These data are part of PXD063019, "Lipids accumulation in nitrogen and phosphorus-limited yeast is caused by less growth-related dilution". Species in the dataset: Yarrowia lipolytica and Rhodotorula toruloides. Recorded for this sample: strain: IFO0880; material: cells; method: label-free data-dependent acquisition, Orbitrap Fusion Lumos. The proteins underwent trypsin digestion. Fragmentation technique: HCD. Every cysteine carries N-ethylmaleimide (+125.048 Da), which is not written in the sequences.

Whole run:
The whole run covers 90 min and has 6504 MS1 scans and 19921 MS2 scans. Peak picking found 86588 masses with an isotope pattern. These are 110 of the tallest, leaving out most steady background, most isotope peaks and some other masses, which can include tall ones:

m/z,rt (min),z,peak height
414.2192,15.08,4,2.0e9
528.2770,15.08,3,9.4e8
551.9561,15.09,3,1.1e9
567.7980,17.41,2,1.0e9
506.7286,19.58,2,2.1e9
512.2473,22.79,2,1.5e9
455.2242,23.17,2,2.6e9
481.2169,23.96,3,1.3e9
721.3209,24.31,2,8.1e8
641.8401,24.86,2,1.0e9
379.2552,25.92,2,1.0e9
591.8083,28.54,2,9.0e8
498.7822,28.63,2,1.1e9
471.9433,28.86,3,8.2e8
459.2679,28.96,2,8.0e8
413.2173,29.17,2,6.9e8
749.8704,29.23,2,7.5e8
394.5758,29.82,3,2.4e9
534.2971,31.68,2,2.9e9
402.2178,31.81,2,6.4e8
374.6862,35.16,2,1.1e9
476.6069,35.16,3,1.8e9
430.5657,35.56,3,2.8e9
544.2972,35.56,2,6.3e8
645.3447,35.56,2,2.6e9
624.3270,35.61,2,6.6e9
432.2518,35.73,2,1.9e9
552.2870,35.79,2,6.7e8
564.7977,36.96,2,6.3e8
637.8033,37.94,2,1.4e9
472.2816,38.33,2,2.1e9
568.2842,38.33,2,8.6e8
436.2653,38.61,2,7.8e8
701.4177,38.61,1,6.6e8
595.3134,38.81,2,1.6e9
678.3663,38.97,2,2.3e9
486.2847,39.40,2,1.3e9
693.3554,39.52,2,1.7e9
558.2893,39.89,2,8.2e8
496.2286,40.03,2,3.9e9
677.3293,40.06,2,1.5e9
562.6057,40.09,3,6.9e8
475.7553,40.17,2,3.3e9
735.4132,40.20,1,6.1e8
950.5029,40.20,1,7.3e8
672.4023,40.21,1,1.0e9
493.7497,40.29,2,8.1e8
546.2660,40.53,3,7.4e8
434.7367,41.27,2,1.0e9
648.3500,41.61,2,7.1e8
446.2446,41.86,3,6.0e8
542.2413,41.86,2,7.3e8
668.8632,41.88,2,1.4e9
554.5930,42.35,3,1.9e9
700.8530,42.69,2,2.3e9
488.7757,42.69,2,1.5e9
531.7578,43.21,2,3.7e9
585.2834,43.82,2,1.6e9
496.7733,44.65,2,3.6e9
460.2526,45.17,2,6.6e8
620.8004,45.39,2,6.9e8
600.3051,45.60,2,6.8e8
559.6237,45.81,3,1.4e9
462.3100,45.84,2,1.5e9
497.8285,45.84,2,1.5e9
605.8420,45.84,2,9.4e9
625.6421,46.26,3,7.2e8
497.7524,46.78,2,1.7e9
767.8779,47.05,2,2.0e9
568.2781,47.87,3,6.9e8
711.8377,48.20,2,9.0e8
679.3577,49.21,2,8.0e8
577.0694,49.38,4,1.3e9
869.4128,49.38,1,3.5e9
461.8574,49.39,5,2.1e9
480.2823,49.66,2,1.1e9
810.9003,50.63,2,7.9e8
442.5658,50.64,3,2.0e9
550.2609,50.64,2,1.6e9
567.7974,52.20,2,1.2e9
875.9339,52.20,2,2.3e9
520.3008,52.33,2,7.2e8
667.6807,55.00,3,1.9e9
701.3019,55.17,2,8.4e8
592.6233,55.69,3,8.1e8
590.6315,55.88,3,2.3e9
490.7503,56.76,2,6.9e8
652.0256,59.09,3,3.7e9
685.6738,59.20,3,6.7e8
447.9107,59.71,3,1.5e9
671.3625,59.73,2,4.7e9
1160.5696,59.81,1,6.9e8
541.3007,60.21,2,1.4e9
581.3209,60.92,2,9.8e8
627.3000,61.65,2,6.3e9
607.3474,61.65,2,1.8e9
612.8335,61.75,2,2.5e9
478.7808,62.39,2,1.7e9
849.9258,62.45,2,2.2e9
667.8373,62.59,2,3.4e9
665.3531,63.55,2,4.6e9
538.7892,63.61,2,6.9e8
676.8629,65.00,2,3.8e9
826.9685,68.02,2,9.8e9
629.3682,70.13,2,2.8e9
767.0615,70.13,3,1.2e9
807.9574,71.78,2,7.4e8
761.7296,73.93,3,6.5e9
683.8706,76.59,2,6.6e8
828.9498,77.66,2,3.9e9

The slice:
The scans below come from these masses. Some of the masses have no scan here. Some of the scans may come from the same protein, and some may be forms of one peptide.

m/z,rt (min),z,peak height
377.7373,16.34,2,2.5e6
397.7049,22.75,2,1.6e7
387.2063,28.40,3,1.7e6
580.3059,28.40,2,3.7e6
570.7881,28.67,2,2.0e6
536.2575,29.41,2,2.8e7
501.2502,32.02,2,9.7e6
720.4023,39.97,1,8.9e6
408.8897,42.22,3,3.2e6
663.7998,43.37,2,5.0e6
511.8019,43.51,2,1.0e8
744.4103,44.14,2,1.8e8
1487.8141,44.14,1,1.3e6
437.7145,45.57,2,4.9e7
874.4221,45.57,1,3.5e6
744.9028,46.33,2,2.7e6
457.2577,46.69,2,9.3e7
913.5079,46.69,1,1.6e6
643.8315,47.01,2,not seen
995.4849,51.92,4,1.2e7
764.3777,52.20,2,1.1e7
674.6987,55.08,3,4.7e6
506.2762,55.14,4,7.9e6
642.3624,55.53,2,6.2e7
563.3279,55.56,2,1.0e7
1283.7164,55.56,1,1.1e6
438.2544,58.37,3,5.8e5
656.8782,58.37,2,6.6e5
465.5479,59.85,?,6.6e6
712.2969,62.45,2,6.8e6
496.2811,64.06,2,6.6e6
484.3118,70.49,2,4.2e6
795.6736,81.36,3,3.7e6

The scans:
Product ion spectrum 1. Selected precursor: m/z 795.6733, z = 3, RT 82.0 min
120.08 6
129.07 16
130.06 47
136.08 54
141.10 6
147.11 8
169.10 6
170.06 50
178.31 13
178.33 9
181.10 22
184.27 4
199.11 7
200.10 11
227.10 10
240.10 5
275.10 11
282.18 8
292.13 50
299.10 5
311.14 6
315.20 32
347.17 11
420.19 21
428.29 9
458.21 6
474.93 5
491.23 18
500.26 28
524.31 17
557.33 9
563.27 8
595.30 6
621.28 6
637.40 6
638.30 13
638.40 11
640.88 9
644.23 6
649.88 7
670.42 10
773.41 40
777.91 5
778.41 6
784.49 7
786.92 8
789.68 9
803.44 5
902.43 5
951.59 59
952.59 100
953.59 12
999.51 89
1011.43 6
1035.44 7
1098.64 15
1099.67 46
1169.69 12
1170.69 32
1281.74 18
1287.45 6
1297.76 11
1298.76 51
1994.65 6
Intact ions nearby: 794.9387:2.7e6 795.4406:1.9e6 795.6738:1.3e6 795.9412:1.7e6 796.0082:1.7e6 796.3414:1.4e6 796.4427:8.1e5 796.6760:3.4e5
Labelled peaks: none made
Proposed peptide: unknown
Some peaks fit a peptide that may have been co-isolated: YQQAFPALLEIPAK/2 at m/z 794.94, with 147.11 = y1 | 292.13 = b2 | 315.20 = y3 | 420.19 = b3 | 428.29 = y4 | 491.23 = b4 | 557.33 = y5 | 638.30 = b5 | 670.42 = y6 | 951.59 = y9 | 1169.69 = y11 | 1297.76 = y12

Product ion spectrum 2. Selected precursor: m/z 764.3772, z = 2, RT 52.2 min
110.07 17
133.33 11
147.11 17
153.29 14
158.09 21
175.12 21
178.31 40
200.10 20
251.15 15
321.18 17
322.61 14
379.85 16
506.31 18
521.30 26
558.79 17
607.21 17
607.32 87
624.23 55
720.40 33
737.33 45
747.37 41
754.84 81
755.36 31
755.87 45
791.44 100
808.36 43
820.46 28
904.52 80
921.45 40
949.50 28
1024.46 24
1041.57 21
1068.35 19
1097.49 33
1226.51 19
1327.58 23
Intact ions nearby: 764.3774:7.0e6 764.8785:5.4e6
Labelled peaks: 175.12 = y1 +R | 607.32 = y5 | 720.40 = y6 +L | 791.44 = y7 +A | 904.52 = y8 +L | 1041.57 = y9 +H | 521.30 = y9^2+ | 624.23 = b6 | 737.33 = b7 +L | 808.36 = b8 +A | 921.45 = b9 +L | 158.09 = y1-NH3 | 607.21 = b6-NH3 | 755.36 = parent-H2O^2+ | 755.87 = parent-NH3^2+ | 251.15 = internal HL | 110.07 = Imm-H
Proposed peptide: [Acetyl]-SGGNEHLALPAYTR (prob. 85%)
Protein: Proteophosphoglycan ppg4 (AAT19DRAFT_14989, A0A2T0A9N4)

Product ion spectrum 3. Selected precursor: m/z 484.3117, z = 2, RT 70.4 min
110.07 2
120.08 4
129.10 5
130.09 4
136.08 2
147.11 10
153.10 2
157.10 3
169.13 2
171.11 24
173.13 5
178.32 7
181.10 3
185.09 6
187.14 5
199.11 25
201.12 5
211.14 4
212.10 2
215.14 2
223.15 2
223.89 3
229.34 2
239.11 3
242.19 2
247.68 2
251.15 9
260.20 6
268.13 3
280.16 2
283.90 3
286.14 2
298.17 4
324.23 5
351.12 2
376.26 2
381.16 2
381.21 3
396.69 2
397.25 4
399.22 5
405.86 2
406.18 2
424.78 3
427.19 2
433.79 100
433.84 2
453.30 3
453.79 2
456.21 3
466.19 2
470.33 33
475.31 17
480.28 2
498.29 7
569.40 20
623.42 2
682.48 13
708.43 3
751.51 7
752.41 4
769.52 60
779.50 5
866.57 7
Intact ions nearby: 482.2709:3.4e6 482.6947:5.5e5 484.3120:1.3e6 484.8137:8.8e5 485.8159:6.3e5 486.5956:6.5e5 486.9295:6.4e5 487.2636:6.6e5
Labelled peaks: 147.11 = y1 +K | 260.20 = y2 +L | 470.33 = y4 +PL | 569.40 = y5 +V | 682.48 = y6 +L | 769.52 = y7 +S | 866.57 = y8 +P | 433.79 = y8^2+ | 199.11 = b2 +TP | 286.14 = b3 +S | 399.22 = b4 +L | 498.29 = b5 +V | 708.43 = b7 +PL | 129.10 = y1-H2O | 130.09 = y1-NH3 | 242.19 = y2-H2O | 751.51 = y7-H2O | 376.26 = y7-H2O^2+ | 424.78 = y8-H2O^2+ | 181.10 = b2-H2O | 268.13 = b3-H2O | 381.21 = b4-H2O | 480.28 = b5-H2O | 171.11 = a2 | 475.31 = parent-H2O^2+ | 157.10 = internal PS-CO | 173.13 = internal SL-CO | 185.09 = internal PS | 201.12 = internal SL | 211.14 = internal PL | 280.16 = internal PSL-H2O | 298.17 = internal PSL | 324.23 = internal PLL | 397.25 = internal PSLV
Proposed peptide: TPSLVPLLK (prob. 99%)
Protein: BY PROTMAP: gi|647403113|emb|CDR49271.1| RHTO0S25e00144g1_1 [Rhodosporidium toruloides] (FGENESH: predicted gene_9.427, A0A0K3CL89)

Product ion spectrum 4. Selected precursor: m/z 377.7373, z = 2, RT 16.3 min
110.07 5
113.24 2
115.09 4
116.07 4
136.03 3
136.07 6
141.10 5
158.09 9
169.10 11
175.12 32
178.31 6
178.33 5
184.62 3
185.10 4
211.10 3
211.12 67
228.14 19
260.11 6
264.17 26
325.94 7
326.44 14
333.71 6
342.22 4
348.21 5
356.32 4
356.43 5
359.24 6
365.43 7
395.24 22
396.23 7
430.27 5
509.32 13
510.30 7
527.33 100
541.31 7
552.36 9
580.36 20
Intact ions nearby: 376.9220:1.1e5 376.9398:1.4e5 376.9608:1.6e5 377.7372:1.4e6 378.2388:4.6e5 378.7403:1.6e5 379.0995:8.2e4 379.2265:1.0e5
Labelled peaks: none made
Proposed peptide: unassigned

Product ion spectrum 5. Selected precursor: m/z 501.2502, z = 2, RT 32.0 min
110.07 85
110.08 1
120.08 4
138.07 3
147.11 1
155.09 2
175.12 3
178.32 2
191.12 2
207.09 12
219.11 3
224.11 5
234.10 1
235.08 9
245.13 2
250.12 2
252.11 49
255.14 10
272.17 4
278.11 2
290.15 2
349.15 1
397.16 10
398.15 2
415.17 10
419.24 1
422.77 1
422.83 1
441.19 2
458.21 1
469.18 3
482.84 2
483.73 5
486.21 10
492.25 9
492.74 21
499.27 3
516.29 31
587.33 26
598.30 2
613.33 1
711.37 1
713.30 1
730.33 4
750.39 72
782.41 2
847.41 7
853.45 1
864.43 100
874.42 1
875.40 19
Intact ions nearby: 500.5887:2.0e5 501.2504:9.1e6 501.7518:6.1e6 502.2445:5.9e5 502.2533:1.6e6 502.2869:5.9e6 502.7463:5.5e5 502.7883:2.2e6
Labelled peaks: 175.12 = y1 +R | 272.17 = y2 +P | 419.24 = y3 +F | 516.29 = y4 +P | 587.33 = y5 +A | 750.39 = y6 +Y | 864.43 = y7 +N | 252.11 = b2 +HN | 415.17 = b3 +Y | 486.21 = b4 +A | 730.33 = b6 +PF | 255.14 = y2-NH3 | 499.27 = y4-NH3 | 847.41 = y7-NH3 | 234.10 = b2-H2O | 235.08 = b2-NH3 | 397.16 = b3-H2O | 398.15 = b3-NH3 | 469.18 = b4-NH3 | 713.30 = b6-NH3 | 224.11 = a2 | 458.21 = a4 | 492.25 = parent-H2O^2+ | 492.74 = parent-NH3^2+ | 245.13 = internal PF | 250.12 = internal NY-CO | 278.11 = internal NY | 349.15 = internal NYA | 110.07 = Imm-H | 120.08 = Imm-F
Proposed peptide: HNYAPFPR (prob. 99%)
Protein: Proteophosphoglycan ppg4 (AAT19DRAFT_14989, A0A2T0A9N4)

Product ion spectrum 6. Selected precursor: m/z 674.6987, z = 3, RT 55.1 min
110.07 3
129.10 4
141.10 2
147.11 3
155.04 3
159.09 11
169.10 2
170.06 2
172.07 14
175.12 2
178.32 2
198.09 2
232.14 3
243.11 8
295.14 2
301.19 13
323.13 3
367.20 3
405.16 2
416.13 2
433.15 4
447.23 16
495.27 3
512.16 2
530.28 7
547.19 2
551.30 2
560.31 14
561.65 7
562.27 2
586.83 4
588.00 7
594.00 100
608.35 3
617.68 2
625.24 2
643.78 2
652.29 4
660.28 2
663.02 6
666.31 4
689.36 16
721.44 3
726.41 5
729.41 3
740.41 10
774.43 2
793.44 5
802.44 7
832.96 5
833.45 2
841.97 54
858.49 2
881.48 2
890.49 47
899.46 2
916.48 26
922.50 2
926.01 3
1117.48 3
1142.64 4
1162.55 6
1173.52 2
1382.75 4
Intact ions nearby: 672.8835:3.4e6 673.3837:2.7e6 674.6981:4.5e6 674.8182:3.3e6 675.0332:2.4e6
Labelled peaks: 147.11 = y1 +K | 301.19 = y3 +PG | 495.27 = y5 +GH | 608.35 = y6 +I | 721.44 = y7 +L | 858.49 = y8 +H | 1142.64 = y11 +GLN | 729.41 = y14^2+ +TTL | 793.44 = y16^2+ +GA | 841.97 = y17^2+ +P | 890.49 = y18^2+ +P | 594.00 = y18^3+ | 926.01 = y19^2+ +A | 617.68 = y19^3+ | 172.07 = b2 +GN | 243.11 = b3 +A | 129.10 = y1-H2O | 832.96 = y17-H2O^2+ | 833.45 = y17-NH3^2+ | 881.48 = y18-H2O^2+ | 155.04 = b2-NH3 | 323.13 = b4-NH3 | 110.07 = Imm-H
Proposed peptide: GNAPPGATTLGLNHLIGHPGK (prob. 99%)
Protein: RHTO0S01e06612g1_1 (RHTO0S_01e06612g, A0A061ADZ6)

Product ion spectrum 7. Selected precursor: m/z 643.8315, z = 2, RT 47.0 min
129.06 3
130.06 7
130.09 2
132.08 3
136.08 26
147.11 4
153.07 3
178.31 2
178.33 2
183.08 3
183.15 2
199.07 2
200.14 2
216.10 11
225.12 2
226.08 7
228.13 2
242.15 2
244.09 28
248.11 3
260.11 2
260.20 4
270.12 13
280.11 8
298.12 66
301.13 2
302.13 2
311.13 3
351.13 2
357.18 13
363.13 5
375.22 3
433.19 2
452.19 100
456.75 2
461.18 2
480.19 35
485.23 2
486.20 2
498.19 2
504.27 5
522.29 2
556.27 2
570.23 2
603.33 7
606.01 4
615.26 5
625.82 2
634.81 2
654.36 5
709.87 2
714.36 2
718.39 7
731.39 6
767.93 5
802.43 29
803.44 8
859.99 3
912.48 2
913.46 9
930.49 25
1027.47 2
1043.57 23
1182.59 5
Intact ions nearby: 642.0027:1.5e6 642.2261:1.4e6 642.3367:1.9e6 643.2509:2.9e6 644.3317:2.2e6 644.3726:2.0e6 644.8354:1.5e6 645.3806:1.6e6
Labelled peaks: 147.11 = y1 +K | 260.20 = y2 +L | 375.22 = y3 +D | 504.27 = y4 +E | 603.33 = y5 +V | 731.39 = y6 +Q | 802.43 = y7 +A | 930.49 = y8 +Q | 1043.57 = y9 +L | 522.29 = y9^2+ | 244.09 = b2 +NE | 357.18 = b3 +L | 485.23 = b4 +Q | 556.27 = b5 +A | 1027.47 = b9 | 130.09 = y1-NH3 | 714.36 = y6-NH3 | 912.48 = y8-H2O | 913.46 = y8-NH3 | 226.08 = b2-H2O | 216.10 = a2
Proposed peptide: NELQAQVEDLK (prob. 99%)
Protein: BY PROTMAP: gi|472581761|gb|EMS19476.1| anucleate primary sterigmata protein b [Rhodosporidium toruloides NP11] gi|647402497|emb|CDR48730.1| RHTO0S20e00122g1_1 [Rhodosporidium toruloides] (FGENESH: predicted gene_15.2, A0A0K3CQX1)

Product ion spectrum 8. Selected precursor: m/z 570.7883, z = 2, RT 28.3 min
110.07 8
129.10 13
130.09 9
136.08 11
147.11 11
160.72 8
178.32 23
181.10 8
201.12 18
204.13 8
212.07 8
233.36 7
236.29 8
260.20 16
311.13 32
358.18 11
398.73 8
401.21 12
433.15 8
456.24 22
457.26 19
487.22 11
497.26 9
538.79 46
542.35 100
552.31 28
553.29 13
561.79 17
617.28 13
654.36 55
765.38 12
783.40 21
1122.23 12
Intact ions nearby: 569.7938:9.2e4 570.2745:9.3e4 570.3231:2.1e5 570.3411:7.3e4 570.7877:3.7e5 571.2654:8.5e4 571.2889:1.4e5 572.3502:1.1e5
Labelled peaks: 147.11 = y1 +K | 204.13 = y2 +G | 654.36 = y8 | 783.40 = y9 +E | 358.18 = b3 +M[Oxidation]PI | 487.22 = b4 +E | 129.10 = y1-H2O | 130.09 = y1-NH3 | 765.38 = y9-H2O | 181.10 = b2-CH4SO | 538.79 = parent-CH4SO^2+ | 561.79 = parent-H2O^2+
Proposed peptide: M[Oxidation]PIEPPAGAGGK (prob. 90%)
Protein: RHTO0S19e03224g1_1 (RHTO0S_19e03224g, A0A061BH83)

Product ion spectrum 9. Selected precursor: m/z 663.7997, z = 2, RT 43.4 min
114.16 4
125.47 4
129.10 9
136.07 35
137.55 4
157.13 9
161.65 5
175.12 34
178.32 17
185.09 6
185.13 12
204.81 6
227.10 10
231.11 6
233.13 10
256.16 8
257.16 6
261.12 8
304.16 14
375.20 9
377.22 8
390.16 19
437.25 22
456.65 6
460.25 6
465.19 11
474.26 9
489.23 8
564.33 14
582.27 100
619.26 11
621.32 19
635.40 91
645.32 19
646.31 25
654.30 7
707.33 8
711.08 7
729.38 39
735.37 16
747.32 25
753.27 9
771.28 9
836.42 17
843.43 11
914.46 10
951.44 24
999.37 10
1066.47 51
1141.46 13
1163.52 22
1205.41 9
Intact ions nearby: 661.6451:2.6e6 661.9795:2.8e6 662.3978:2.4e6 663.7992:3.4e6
Labelled peaks: 175.12 = y1 +R | 304.16 = y2 +E | 375.20 = y3 +A | 474.26 = y4 +V | 621.32 = y5 +F | 735.37 = y6 +N | 836.42 = y7 +T | 951.44 = y8 +D | 1066.47 = y9 +D | 1163.52 = y10 +P | 582.27 = y10^2+ | 261.12 = b2 +YP | 233.13 = a2 | 136.07 = Imm-Y
Proposed peptide: YPDDTNFVAER (prob. 99%)
Protein: BY PROTMAP: gi|472586964|gb|EMS24463.1| SWI/SNF family DNA-dependent ATPase Ris1 [Rhodosporidium toruloides NP11] gi|647394852|emb|CDR36086.1| RHTO0S01e13960g1_1 [Rhodosporidium toruloides] (FGENESH: predicted gene_2.294, A0A0K3C6G7)

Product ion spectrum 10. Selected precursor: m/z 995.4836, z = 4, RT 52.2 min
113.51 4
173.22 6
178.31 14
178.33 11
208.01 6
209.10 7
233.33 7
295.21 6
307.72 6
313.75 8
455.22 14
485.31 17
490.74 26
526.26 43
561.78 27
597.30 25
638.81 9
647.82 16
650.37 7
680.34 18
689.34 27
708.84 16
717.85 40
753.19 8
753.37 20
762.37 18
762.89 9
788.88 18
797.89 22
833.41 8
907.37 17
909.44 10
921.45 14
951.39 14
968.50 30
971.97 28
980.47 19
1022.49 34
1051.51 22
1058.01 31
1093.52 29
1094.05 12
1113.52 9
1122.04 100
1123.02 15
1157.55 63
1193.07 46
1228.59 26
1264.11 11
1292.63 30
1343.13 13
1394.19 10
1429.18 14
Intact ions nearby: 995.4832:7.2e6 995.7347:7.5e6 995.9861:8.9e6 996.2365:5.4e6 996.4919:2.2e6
Labelled peaks: none made
Proposed peptide: no reliable match

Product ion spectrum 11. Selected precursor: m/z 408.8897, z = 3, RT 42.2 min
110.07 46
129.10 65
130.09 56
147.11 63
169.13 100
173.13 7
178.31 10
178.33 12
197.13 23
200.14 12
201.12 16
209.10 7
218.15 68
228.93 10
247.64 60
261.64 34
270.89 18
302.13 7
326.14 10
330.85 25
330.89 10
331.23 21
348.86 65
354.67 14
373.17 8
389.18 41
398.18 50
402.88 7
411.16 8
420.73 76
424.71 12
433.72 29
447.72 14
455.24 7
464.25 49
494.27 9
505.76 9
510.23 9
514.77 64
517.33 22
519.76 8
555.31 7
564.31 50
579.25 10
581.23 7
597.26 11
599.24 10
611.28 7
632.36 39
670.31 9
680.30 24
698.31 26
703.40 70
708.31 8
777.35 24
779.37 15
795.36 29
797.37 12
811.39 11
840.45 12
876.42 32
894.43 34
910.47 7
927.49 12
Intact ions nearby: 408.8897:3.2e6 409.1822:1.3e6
Labelled peaks: none made
Proposed peptide: none found

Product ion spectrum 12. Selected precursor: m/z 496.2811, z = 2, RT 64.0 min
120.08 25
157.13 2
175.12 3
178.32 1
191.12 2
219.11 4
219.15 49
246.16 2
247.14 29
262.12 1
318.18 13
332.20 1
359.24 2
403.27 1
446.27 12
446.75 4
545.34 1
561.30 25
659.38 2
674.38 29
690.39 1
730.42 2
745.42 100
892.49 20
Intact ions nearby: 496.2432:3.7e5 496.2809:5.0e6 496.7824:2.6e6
Labelled peaks: 175.12 = y1 +R | 246.16 = y2 +A | 359.24 = y3 +L | 446.27 = y4 +S | 561.30 = y5 +D | 674.38 = y6 +L | 745.42 = y7 +A | 892.49 = y8 +F | 446.75 = y8^2+ | 247.14 = b2 +VF | 318.18 = b3 +A | 219.15 = a2 | 191.12 = internal FA-CO | 219.11 = internal FA | 332.20 = internal FAL | 120.08 = Imm-F
Proposed peptide: VFALDSLAR (prob. 99%)
Protein: Proteophosphoglycan ppg4 (AAT19DRAFT_14989, A0A2T0A9N4)

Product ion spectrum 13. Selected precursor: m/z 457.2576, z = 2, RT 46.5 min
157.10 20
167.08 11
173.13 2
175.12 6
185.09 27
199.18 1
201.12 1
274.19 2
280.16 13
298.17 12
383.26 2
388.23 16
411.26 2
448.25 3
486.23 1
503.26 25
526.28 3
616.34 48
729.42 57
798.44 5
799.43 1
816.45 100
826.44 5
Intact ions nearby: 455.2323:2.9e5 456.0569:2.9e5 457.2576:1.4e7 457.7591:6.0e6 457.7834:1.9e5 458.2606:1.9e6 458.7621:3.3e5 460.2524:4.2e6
Labelled peaks: 175.12 = y1 +R | 274.19 = y2 +V | 388.23 = y3 +N | 503.26 = y4 +D | 616.34 = y5 +L | 729.42 = y6 +L | 816.45 = y7 +S | 185.09 = b2 +PS | 298.17 = b3 +L | 411.26 = b4 +L | 526.28 = b5 +D | 486.23 = y4-NH3 | 798.44 = y7-H2O | 799.43 = y7-NH3 | 167.08 = b2-H2O | 280.16 = b3-H2O | 157.10 = a2 | 383.26 = a4 | 448.25 = parent-H2O^2+ | 173.13 = internal SL-CO | 201.12 = internal SL
Proposed peptide: PSLLDNVR (prob. 99%)
Protein: Ribosome recycling factor (Rt10032_c07g3286, A0A511KFW2)

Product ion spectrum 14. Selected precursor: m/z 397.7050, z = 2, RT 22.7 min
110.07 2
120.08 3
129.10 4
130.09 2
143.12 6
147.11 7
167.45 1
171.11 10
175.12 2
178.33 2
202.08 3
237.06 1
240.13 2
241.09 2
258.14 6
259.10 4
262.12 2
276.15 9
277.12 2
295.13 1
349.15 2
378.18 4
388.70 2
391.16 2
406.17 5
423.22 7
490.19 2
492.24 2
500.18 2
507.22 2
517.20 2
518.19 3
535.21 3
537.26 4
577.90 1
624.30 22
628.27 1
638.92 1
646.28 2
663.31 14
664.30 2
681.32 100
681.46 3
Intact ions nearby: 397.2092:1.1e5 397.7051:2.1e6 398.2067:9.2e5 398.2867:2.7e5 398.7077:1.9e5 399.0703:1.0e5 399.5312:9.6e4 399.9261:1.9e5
Labelled peaks: 147.11 = y1 +K | 276.15 = y2 +E | 423.22 = y3 +F | 537.26 = y4 +N | 624.30 = y5 +S | 681.32 = y6 +G | 171.11 = b2 +LG | 258.14 = b3 +S | 129.10 = y1-H2O | 130.09 = y1-NH3 | 663.31 = y6-H2O | 664.30 = y6-NH3 | 240.13 = b3-H2O | 143.12 = a2 | 388.70 = parent-H2O^2+ | 202.08 = internal SN | 241.09 = internal GSN-H2O | 259.10 = internal GSN | 262.12 = internal NF | 277.12 = internal FE | 349.15 = internal SNF | 391.16 = internal NFE | 406.17 = internal GSNF | 120.08 = Imm-F
Proposed peptide: LGSNFEK (prob. 99%)
Protein: BY PROTMAP: gi|472587467|gb|EMS24963.1| 37S ribosomal protein mrp17 [Rhodosporidium toruloides NP11] gi|647398516|emb|CDR42532.1| RHTO0S07e00584g1_1 [Rhodosporidium toruloides] (FGENESH: predicted gene_12.22, A0A0K3CS46)

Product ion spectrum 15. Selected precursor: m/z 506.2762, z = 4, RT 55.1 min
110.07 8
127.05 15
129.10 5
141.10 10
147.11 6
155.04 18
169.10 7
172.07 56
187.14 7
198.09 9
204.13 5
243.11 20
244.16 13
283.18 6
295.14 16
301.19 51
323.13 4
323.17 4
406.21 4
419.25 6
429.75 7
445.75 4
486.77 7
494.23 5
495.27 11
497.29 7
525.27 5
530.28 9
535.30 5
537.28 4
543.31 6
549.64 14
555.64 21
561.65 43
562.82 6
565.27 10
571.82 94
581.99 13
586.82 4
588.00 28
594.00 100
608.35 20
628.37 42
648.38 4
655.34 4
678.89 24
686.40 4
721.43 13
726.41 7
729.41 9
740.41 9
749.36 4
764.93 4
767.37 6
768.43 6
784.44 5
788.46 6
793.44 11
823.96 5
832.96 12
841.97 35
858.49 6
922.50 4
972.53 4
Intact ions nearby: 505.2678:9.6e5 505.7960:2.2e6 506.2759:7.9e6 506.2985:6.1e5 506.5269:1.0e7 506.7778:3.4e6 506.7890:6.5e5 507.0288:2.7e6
Same neutral mass as scan 6, at another charge and at about the same time. Recurring here: that scan's y5, y6, y7, y8, y14^2+, y16^2+, y17^2+ and y18^3+.
Labelled peaks: 147.11 = y1 +K | 204.13 = y2 +G | 301.19 = y3 +P | 495.27 = y5 +GH | 608.35 = y6 +I | 721.43 = y7 +L | 858.49 = y8 +H | 429.75 = y8^2+ | 972.53 = y9 +N | 486.77 = y9^2+ | 543.31 = y10^2+ +L | 571.82 = y11^2+ +G | 628.37 = y12^2+ +L | 419.25 = y12^3+ | 678.89 = y13^2+ +T | 729.41 = y14^2+ +T | 764.93 = y15^2+ +A | 793.44 = y16^2+ +G | 841.97 = y17^2+ +P | 561.65 = y17^3+ | 594.00 = y18^3+ +P | 445.75 = y18^4+ | 172.07 = b2 +GN | 243.11 = b3 +A | 494.23 = b6 +PPG | 565.27 = b7 +A | 129.10 = y1-H2O | 283.18 = y3-H2O | 784.44 = y16-H2O^2+ | 832.96 = y17-H2O^2+ | 155.04 = b2-NH3 | 323.13 = b4-NH3 | 749.36 = b9-H2O | 537.28 = a7 | 141.10 = internal AP-CO | 169.10 = internal AP | 323.17 = internal APPG | 525.27 = internal PPGATT | 110.07 = Imm-H
Proposed peptide: GNAPPGATTLGLNHLIGHPGK (prob. 99%)
Protein: RHTO0S01e06612g1_1 (RHTO0S_01e06612g, A0A061ADZ6)

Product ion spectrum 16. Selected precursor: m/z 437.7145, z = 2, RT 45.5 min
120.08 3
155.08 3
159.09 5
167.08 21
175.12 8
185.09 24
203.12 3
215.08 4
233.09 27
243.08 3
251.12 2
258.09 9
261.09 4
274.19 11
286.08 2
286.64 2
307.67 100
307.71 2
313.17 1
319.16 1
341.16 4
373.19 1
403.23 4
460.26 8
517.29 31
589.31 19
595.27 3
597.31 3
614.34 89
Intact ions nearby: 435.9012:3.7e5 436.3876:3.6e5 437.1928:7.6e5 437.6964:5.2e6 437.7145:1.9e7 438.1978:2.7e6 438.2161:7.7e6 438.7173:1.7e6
Labelled peaks: 175.12 = y1 +R | 274.19 = y2 +V | 460.26 = y3 +W | 517.29 = y4 +G | 614.34 = y5 +P | 307.67 = y5^2+ | 373.19 = y6^2+ +M | 261.09 = b2 +EM | 597.31 = y5-NH3 | 243.08 = b2-H2O | 233.09 = a2 | 155.08 = internal PG | 341.16 = internal PGW | 159.09 = Imm-W
Proposed peptide: EMPGWVR (prob. 98%)
Protein: BY PROTMAP: gi|472587467|gb|EMS24963.1| 37S ribosomal protein mrp17 [Rhodosporidium toruloides NP11] gi|647398516|emb|CDR42532.1| RHTO0S07e00584g1_1 [Rhodosporidium toruloides] (FGENESH: predicted gene_12.22, A0A0K3CS46)

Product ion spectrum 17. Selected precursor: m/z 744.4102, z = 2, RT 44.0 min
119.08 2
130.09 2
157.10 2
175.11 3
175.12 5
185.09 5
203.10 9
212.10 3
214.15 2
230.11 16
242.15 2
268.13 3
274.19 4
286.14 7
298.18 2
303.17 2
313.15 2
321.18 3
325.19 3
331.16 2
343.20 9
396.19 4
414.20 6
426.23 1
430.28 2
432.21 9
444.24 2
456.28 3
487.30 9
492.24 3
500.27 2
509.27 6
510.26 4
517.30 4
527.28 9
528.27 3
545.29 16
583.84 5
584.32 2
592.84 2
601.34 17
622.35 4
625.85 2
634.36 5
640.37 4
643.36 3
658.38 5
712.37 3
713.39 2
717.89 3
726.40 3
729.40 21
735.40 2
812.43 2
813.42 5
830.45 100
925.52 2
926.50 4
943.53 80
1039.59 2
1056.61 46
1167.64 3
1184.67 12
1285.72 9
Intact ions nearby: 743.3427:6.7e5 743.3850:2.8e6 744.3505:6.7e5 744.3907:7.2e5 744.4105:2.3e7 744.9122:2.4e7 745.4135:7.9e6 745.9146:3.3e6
Labelled peaks: 175.12 = y1 +R | 274.19 = y2 +V | 430.28 = y4 +GV | 487.30 = y5 +G | 601.34 = y6 +N | 729.40 = y7 +Q | 830.45 = y8 +T | 943.53 = y9 +I | 1056.61 = y10 +L | 1184.67 = y11 +Q | 592.84 = y11^2+ | 1285.72 = y12 +T | 643.36 = y12^2+ | 203.10 = b2 +TT | 432.21 = b4 +TQ | 545.29 = b5 +L | 658.38 = b6 +I | 712.37 = y7-NH3 | 812.43 = y8-H2O | 813.42 = y8-NH3 | 925.52 = y9-H2O | 926.50 = y9-NH3 | 1039.59 = y10-NH3 | 1167.64 = y11-NH3 | 583.84 = y11-H2O^2+ | 634.36 = y12-H2O^2+ | 185.09 = b2-H2O | 286.14 = b3-H2O | 414.20 = b4-H2O | 527.28 = b5-H2O | 528.27 = b5-NH3 | 640.37 = b6-H2O | 175.11 = a2 | 517.30 = a5 | 735.40 = parent-H2O^2+ | 157.10 = internal GV | 212.10 = internal TQ-H2O | 214.15 = internal QL-CO | 230.11 = internal TQ | 242.15 = internal QL | 313.15 = internal TTQ-H2O | 325.19 = internal TQL-H2O | 331.16 = internal TTQ | 343.20 = internal TQL | 444.24 = internal TTQL | 456.28 = internal TQLI
Proposed peptide: TTTQLITQNGGVVR (prob. 99%)
Protein: BY PROTMAP: gi|472587467|gb|EMS24963.1| 37S ribosomal protein mrp17 [Rhodosporidium toruloides NP11] gi|647398516|emb|CDR42532.1| RHTO0S07e00584g1_1 [Rhodosporidium toruloides] (FGENESH: predicted gene_12.22, A0A0K3CS46)

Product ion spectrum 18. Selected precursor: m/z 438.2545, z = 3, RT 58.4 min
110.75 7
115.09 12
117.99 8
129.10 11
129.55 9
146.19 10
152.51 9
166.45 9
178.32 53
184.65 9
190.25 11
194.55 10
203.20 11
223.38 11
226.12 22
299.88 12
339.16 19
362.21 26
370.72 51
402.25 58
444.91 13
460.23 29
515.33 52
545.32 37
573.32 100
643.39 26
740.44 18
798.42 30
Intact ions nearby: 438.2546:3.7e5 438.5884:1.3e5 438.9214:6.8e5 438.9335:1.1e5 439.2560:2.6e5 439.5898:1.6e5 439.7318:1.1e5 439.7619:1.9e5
Labelled peaks: 402.25 = y4 | 515.33 = y5 +L | 643.39 = y6 +Q | 740.44 = y7 +P | 370.72 = y7^2+ | 460.23 = b4 | 573.32 = b5 +L | 798.42 = b7 +PQ | 362.21 = y7-NH3^2+ | 545.32 = a5 | 226.12 = internal PQ
Proposed peptide: RAMTLPQLGLGR (prob. 90%)
Protein: BY PROTMAP: gi|472585658|gb|EMS23209.1| Ras GTPase-activating protein [Rhodosporidium toruloides NP11] gi|647400654|emb|CDR46321.1| RHTO0S12e02960g1_1 [Rhodosporidium toruloides] (FGENESH: predicted gene_14.141, A0A0K3CQH9)

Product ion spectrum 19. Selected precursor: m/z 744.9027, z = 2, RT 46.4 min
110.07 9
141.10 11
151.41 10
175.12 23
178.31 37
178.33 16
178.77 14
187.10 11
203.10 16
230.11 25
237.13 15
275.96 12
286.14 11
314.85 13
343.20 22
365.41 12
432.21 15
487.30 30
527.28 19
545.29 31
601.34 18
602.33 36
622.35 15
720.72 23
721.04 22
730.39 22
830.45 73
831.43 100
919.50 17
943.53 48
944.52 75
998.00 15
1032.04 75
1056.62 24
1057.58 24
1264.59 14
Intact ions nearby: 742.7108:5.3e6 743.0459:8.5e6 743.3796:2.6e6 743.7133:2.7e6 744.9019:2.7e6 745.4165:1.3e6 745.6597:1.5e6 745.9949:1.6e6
Relative to scan 17, this peptide measures about 0.98 Da heavier. Recurring here: scan 17's b2, b4, b5, y1 and y5. Moved by the same mass: that scan's y6 to 602.33, y7 to 730.39, y8 to 831.43, y9 to 944.52, y10 to 1057.58.
Labelled peaks: 175.12 = y1 +R | 487.30 = y5 | 602.33 = y6 +N[Deamidated] | 730.39 = y7 +Q | 831.43 = y8 +T | 944.52 = y9 +I | 1057.58 = y10 +L | 203.10 = b2 +TT | 432.21 = b4 +TQ | 545.29 = b5 +L | 286.14 = b3-H2O | 527.28 = b5-H2O | 230.11 = internal TQ | 343.20 = internal TQL
Proposed peptide: TTTQLITQN[Deamidated]GGVVR (prob. 90%); else TTTQLITQ[Deamidated]NGGVVR (prob. 5%)
Positional isomers that this scan does not fully resolve.
Protein: BY PROTMAP: gi|472587467|gb|EMS24963.1| 37S ribosomal protein mrp17 [Rhodosporidium toruloides NP11] gi|647398516|emb|CDR42532.1| RHTO0S07e00584g1_1 [Rhodosporidium toruloides] (FGENESH: predicted gene_12.22, A0A0K3CS46)

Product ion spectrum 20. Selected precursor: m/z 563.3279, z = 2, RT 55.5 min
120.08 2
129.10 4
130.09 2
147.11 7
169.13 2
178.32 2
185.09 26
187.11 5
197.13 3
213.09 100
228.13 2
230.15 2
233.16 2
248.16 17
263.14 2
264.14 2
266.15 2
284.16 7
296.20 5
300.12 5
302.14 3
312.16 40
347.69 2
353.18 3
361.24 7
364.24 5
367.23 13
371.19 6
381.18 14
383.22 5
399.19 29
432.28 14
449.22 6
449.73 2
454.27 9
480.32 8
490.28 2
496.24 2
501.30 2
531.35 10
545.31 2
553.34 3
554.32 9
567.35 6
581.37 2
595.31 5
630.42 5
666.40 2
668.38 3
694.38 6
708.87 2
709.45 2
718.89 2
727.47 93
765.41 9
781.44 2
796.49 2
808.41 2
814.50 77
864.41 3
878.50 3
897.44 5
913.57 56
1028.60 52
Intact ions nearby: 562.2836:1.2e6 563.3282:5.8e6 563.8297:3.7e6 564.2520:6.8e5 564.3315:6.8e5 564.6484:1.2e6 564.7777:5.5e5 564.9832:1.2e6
Labelled peaks: 147.11 = y1 +K | 248.16 = y2 +T | 361.24 = y3 +I | 432.28 = y4 +A | 531.35 = y5 +V | 630.42 = y6 +V | 727.47 = y7 +P | 364.24 = y7^2+ | 814.50 = y8 +S | 913.57 = y9 +V | 1028.60 = y10 +D | 213.09 = b2 +PD | 312.16 = b3 +V | 399.19 = b4 +S | 496.24 = b5 +P | 595.31 = b6 +V | 694.38 = b7 +V | 765.41 = b8 +A | 878.50 = b9 +I | 129.10 = y1-H2O | 130.09 = y1-NH3 | 230.15 = y2-H2O | 709.45 = y7-H2O | 796.49 = y8-H2O | 381.18 = b4-H2O | 185.09 = a2 | 284.16 = a3 | 371.19 = a4 | 554.32 = parent-H2O^2+ | 169.13 = internal PV-CO | 187.11 = internal VS | 197.13 = internal PV | 296.20 = internal PVV | 302.14 = internal DVS | 367.23 = internal PVVA | 480.32 = internal PVVAI | 581.37 = internal PVVAIT
Proposed peptide: PDVSPVVAITK (prob. 99%)
Protein: Tr-type G domain-containing protein (AAT19DRAFT_13326, A0A2T0AE85)

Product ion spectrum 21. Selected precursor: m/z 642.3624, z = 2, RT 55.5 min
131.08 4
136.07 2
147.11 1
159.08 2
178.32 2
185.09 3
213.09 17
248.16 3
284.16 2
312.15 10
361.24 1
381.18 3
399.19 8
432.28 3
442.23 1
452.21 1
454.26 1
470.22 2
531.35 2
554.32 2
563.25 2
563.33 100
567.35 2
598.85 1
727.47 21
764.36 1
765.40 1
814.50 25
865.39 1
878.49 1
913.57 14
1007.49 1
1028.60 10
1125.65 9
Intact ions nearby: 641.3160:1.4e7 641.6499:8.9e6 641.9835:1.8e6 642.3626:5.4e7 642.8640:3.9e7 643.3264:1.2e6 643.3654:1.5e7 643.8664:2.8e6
Against scan 20, the neutral mass is about 158.07 Da heavier. The two peak together, so the shorter may have broken off the longer in the ion source. Shared peaks include scan 20's y2, y3, y4, y5, y7, y8, y9 and y10. Shifted by that mass: scan 20's b3 to 470.22 (b5 here).
Labelled peaks: 147.11 = y1 +K | 248.16 = y2 +T | 361.24 = y3 +I | 432.28 = y4 +A | 531.35 = y5 +V | 727.47 = y7 +PV | 814.50 = y8 +S | 913.57 = y9 +V | 1028.60 = y10 +D | 1125.65 = y11 +P | 563.33 = y11^2+ | 598.85 = y12^2+ +A | 159.08 = b2 +SA | 470.22 = b5 +PDV | 554.32 = y11-H2O^2+ | 452.21 = b5-H2O | 131.08 = a2 | 442.23 = a5 | 185.09 = internal SP | 213.09 = internal PD | 284.16 = internal VSP | 312.15 = internal PDV | 399.19 = internal PDVS
Proposed peptide: SAPDVSPVVAITK (prob. 99%)
Protein: Tr-type G domain-containing protein (AAT19DRAFT_13326, A0A2T0AE85)

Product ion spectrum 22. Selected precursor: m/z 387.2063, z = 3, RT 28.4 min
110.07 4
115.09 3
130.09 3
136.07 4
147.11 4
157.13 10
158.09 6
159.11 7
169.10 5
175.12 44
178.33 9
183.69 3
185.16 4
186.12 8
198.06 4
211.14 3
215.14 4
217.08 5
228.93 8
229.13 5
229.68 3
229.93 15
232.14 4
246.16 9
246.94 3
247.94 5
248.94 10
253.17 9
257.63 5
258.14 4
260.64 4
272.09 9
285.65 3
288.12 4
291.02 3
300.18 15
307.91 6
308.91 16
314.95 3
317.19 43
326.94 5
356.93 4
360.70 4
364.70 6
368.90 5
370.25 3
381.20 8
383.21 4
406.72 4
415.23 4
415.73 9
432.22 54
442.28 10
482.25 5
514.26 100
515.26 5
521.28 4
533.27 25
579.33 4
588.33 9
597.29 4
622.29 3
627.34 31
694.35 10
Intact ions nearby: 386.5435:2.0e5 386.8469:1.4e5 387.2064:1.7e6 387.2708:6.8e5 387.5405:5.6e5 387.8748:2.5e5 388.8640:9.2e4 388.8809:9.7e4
Labelled peaks: 175.12 = y1 +R | 246.16 = y2 +A | 317.19 = y3 +A | 432.22 = y4 +D | 533.27 = y5 +T | 514.26 = b4 | 257.63 = b4^2+ | 627.34 = b5 +I | 364.70 = b6^2+ +T | 158.09 = y1-NH3 | 229.13 = y2-NH3 | 515.26 = y5-H2O | 253.17 = b2-NH3 | 381.20 = parent-H2O^3+ | 215.14 = internal IT | 217.08 = internal TD | 288.12 = internal TDA
Proposed peptide: LREDITDAAR (prob. 98%)
Protein: BY PROTMAP: gi|472581761|gb|EMS19476.1| anucleate primary sterigmata protein b [Rhodosporidium toruloides NP11] gi|647402497|emb|CDR48730.1| RHTO0S20e00122g1_1 [Rhodosporidium toruloides] (FGENESH: predicted gene_15.2, A0A0K3CQX1)

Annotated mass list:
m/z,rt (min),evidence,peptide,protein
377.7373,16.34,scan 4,unknown,-
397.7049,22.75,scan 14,LGSNFEK,BY PROTMAP: gi|472587467|gb|EMS24963.1| 37S ribosomal protein mrp17 [Rhodosporidium toruloides NP11] gi|647398516|emb|CDR42532.1| RHTO0S07e00584g1_1 [Rhodosporidium toruloides] (A0A0K3CS46)
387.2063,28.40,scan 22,LREDITDAAR,BY PROTMAP: gi|472581761|gb|EMS19476.1| anucleate primary sterigmata protein b [Rhodosporidium toruloides NP11] gi|647402497|emb|CDR48730.1| RHTO0S20e00122g1_1 [Rhodosporidium toruloides] (A0A0K3CQX1)
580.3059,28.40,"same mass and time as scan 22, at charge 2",LREDITDAAR,BY PROTMAP: gi|472581761|gb|EMS19476.1| anucleate primary sterigmata protein b [Rhodosporidium toruloides NP11] gi|647402497|emb|CDR48730.1| RHTO0S20e00122g1_1 [Rhodosporidium toruloides] (A0A0K3CQX1)
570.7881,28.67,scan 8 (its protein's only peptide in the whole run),M[Oxidation]PIEPPAGAGGK,RHTO0S19e03224g1_1 (A0A061BH83) (rests on one peptide)
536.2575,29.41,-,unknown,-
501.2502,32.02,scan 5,HNYAPFPR,Proteophosphoglycan ppg4 (A0A2T0A9N4)
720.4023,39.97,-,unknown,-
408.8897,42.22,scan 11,unknown,-
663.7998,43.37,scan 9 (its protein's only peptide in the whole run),YPDDTNFVAER,BY PROTMAP: gi|472586964|gb|EMS24463.1| SWI/SNF family DNA-dependent ATPase Ris1 [Rhodosporidium toruloides NP11] gi|647394852|emb|CDR36086.1| RHTO0S01e13960g1_1 [Rhodosporidium toruloides] (A0A0K3C6G7) (rests on one peptide)
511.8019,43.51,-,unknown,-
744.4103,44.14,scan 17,TTTQLITQNGGVVR,BY PROTMAP: gi|472587467|gb|EMS24963.1| 37S ribosomal protein mrp17 [Rhodosporidium toruloides NP11] gi|647398516|emb|CDR42532.1| RHTO0S07e00584g1_1 [Rhodosporidium toruloides] (A0A0K3CS46)
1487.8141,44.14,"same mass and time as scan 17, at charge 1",TTTQLITQNGGVVR,BY PROTMAP: gi|472587467|gb|EMS24963.1| 37S ribosomal protein mrp17 [Rhodosporidium toruloides NP11] gi|647398516|emb|CDR42532.1| RHTO0S07e00584g1_1 [Rhodosporidium toruloides] (A0A0K3CS46)
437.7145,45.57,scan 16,EMPGWVR,BY PROTMAP: gi|472587467|gb|EMS24963.1| 37S ribosomal protein mrp17 [Rhodosporidium toruloides NP11] gi|647398516|emb|CDR42532.1| RHTO0S07e00584g1_1 [Rhodosporidium toruloides] (A0A0K3CS46)
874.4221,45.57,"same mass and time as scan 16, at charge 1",EMPGWVR,BY PROTMAP: gi|472587467|gb|EMS24963.1| 37S ribosomal protein mrp17 [Rhodosporidium toruloides NP11] gi|647398516|emb|CDR42532.1| RHTO0S07e00584g1_1 [Rhodosporidium toruloides] (A0A0K3CS46)
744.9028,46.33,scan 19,TTTQLITQN[Deamidated]GGVVR (site uncertain),BY PROTMAP: gi|472587467|gb|EMS24963.1| 37S ribosomal protein mrp17 [Rhodosporidium toruloides NP11] gi|647398516|emb|CDR42532.1| RHTO0S07e00584g1_1 [Rhodosporidium toruloides] (A0A0K3CS46)
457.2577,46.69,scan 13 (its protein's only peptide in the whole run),PSLLDNVR,Ribosome recycling factor (A0A511KFW2) (rests on one peptide)
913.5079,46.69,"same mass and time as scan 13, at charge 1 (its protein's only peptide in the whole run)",PSLLDNVR,Ribosome recycling factor (A0A511KFW2) (rests on one peptide)
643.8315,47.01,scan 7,NELQAQVEDLK,BY PROTMAP: gi|472581761|gb|EMS19476.1| anucleate primary sterigmata protein b [Rhodosporidium toruloides NP11] gi|647402497|emb|CDR48730.1| RHTO0S20e00122g1_1 [Rhodosporidium toruloides] (A0A0K3CQX1)
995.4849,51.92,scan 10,unknown,-
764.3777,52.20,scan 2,[Acetyl]-SGGNEHLALPAYTR,Proteophosphoglycan ppg4 (A0A2T0A9N4)
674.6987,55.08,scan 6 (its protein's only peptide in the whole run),GNAPPGATTLGLNHLIGHPGK,RHTO0S01e06612g1_1 (A0A061ADZ6) (rests on one peptide)
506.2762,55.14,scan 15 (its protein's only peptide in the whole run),GNAPPGATTLGLNHLIGHPGK,RHTO0S01e06612g1_1 (A0A061ADZ6) (rests on one peptide)
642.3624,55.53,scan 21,SAPDVSPVVAITK,Tr-type G domain-containing protein (A0A2T0AE85)
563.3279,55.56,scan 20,PDVSPVVAITK,Tr-type G domain-containing protein (A0A2T0AE85)
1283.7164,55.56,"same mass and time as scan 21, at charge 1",SAPDVSPVVAITK,Tr-type G domain-containing protein (A0A2T0AE85)
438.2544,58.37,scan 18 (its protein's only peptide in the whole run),RAMTLPQLGLGR,BY PROTMAP: gi|472585658|gb|EMS23209.1| Ras GTPase-activating protein [Rhodosporidium toruloides NP11] gi|647400654|emb|CDR46321.1| RHTO0S12e02960g1_1 [Rhodosporidium toruloides] (A0A0K3CQH9) (rests on one peptide)
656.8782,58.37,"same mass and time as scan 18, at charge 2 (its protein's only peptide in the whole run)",RAMTLPQLGLGR,BY PROTMAP: gi|472585658|gb|EMS23209.1| Ras GTPase-activating protein [Rhodosporidium toruloides NP11] gi|647400654|emb|CDR46321.1| RHTO0S12e02960g1_1 [Rhodosporidium toruloides] (A0A0K3CQH9) (rests on one peptide)
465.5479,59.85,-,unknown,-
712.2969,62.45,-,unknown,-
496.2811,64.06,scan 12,VFALDSLAR,Proteophosphoglycan ppg4 (A0A2T0A9N4)
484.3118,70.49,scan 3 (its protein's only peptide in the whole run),TPSLVPLLK,BY PROTMAP: gi|647403113|emb|CDR49271.1| RHTO0S25e00144g1_1 [Rhodosporidium toruloides] (A0A0K3CL89) (rests on one peptide)
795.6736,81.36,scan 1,unknown,-

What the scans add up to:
- Scans 2, 5 and 12: 3 peptides of Proteophosphoglycan ppg4 (AAT19DRAFT_14989, A0A2T0A9N4). These scans cover residues 2-15 and 405-421 of its 506 residues.
- Scans 7 and 22: 2 peptides of BY PROTMAP: gi|472581761|gb|EMS19476.1| anucleate primary sterigmata protein b [Rhodosporidium toruloides NP11] gi|647402497|emb|CDR48730.1| RHTO0S20e00122g1_1 [Rhodosporidium toruloides] (FGENESH: predicted gene_15.2, A0A0K3CQX1). These scans cover residues 467-477 and 1164-1173 of its 1194 residues.
- Scans 14, 16, 17 and 19: 3 peptides of BY PROTMAP: gi|472587467|gb|EMS24963.1| 37S ribosomal protein mrp17 [Rhodosporidium toruloides NP11] gi|647398516|emb|CDR42532.1| RHTO0S07e00584g1_1 [Rhodosporidium toruloides] (FGENESH: predicted gene_12.22, A0A0K3CS46). These scans cover residues 25-38, 105-111 and 126-132 of its 150 residues.
- Scans 20 and 21: 2 peptides of Tr-type G domain-containing protein (AAT19DRAFT_13326, A0A2T0AE85). These scans cover residues 520-532 of its 965 residues.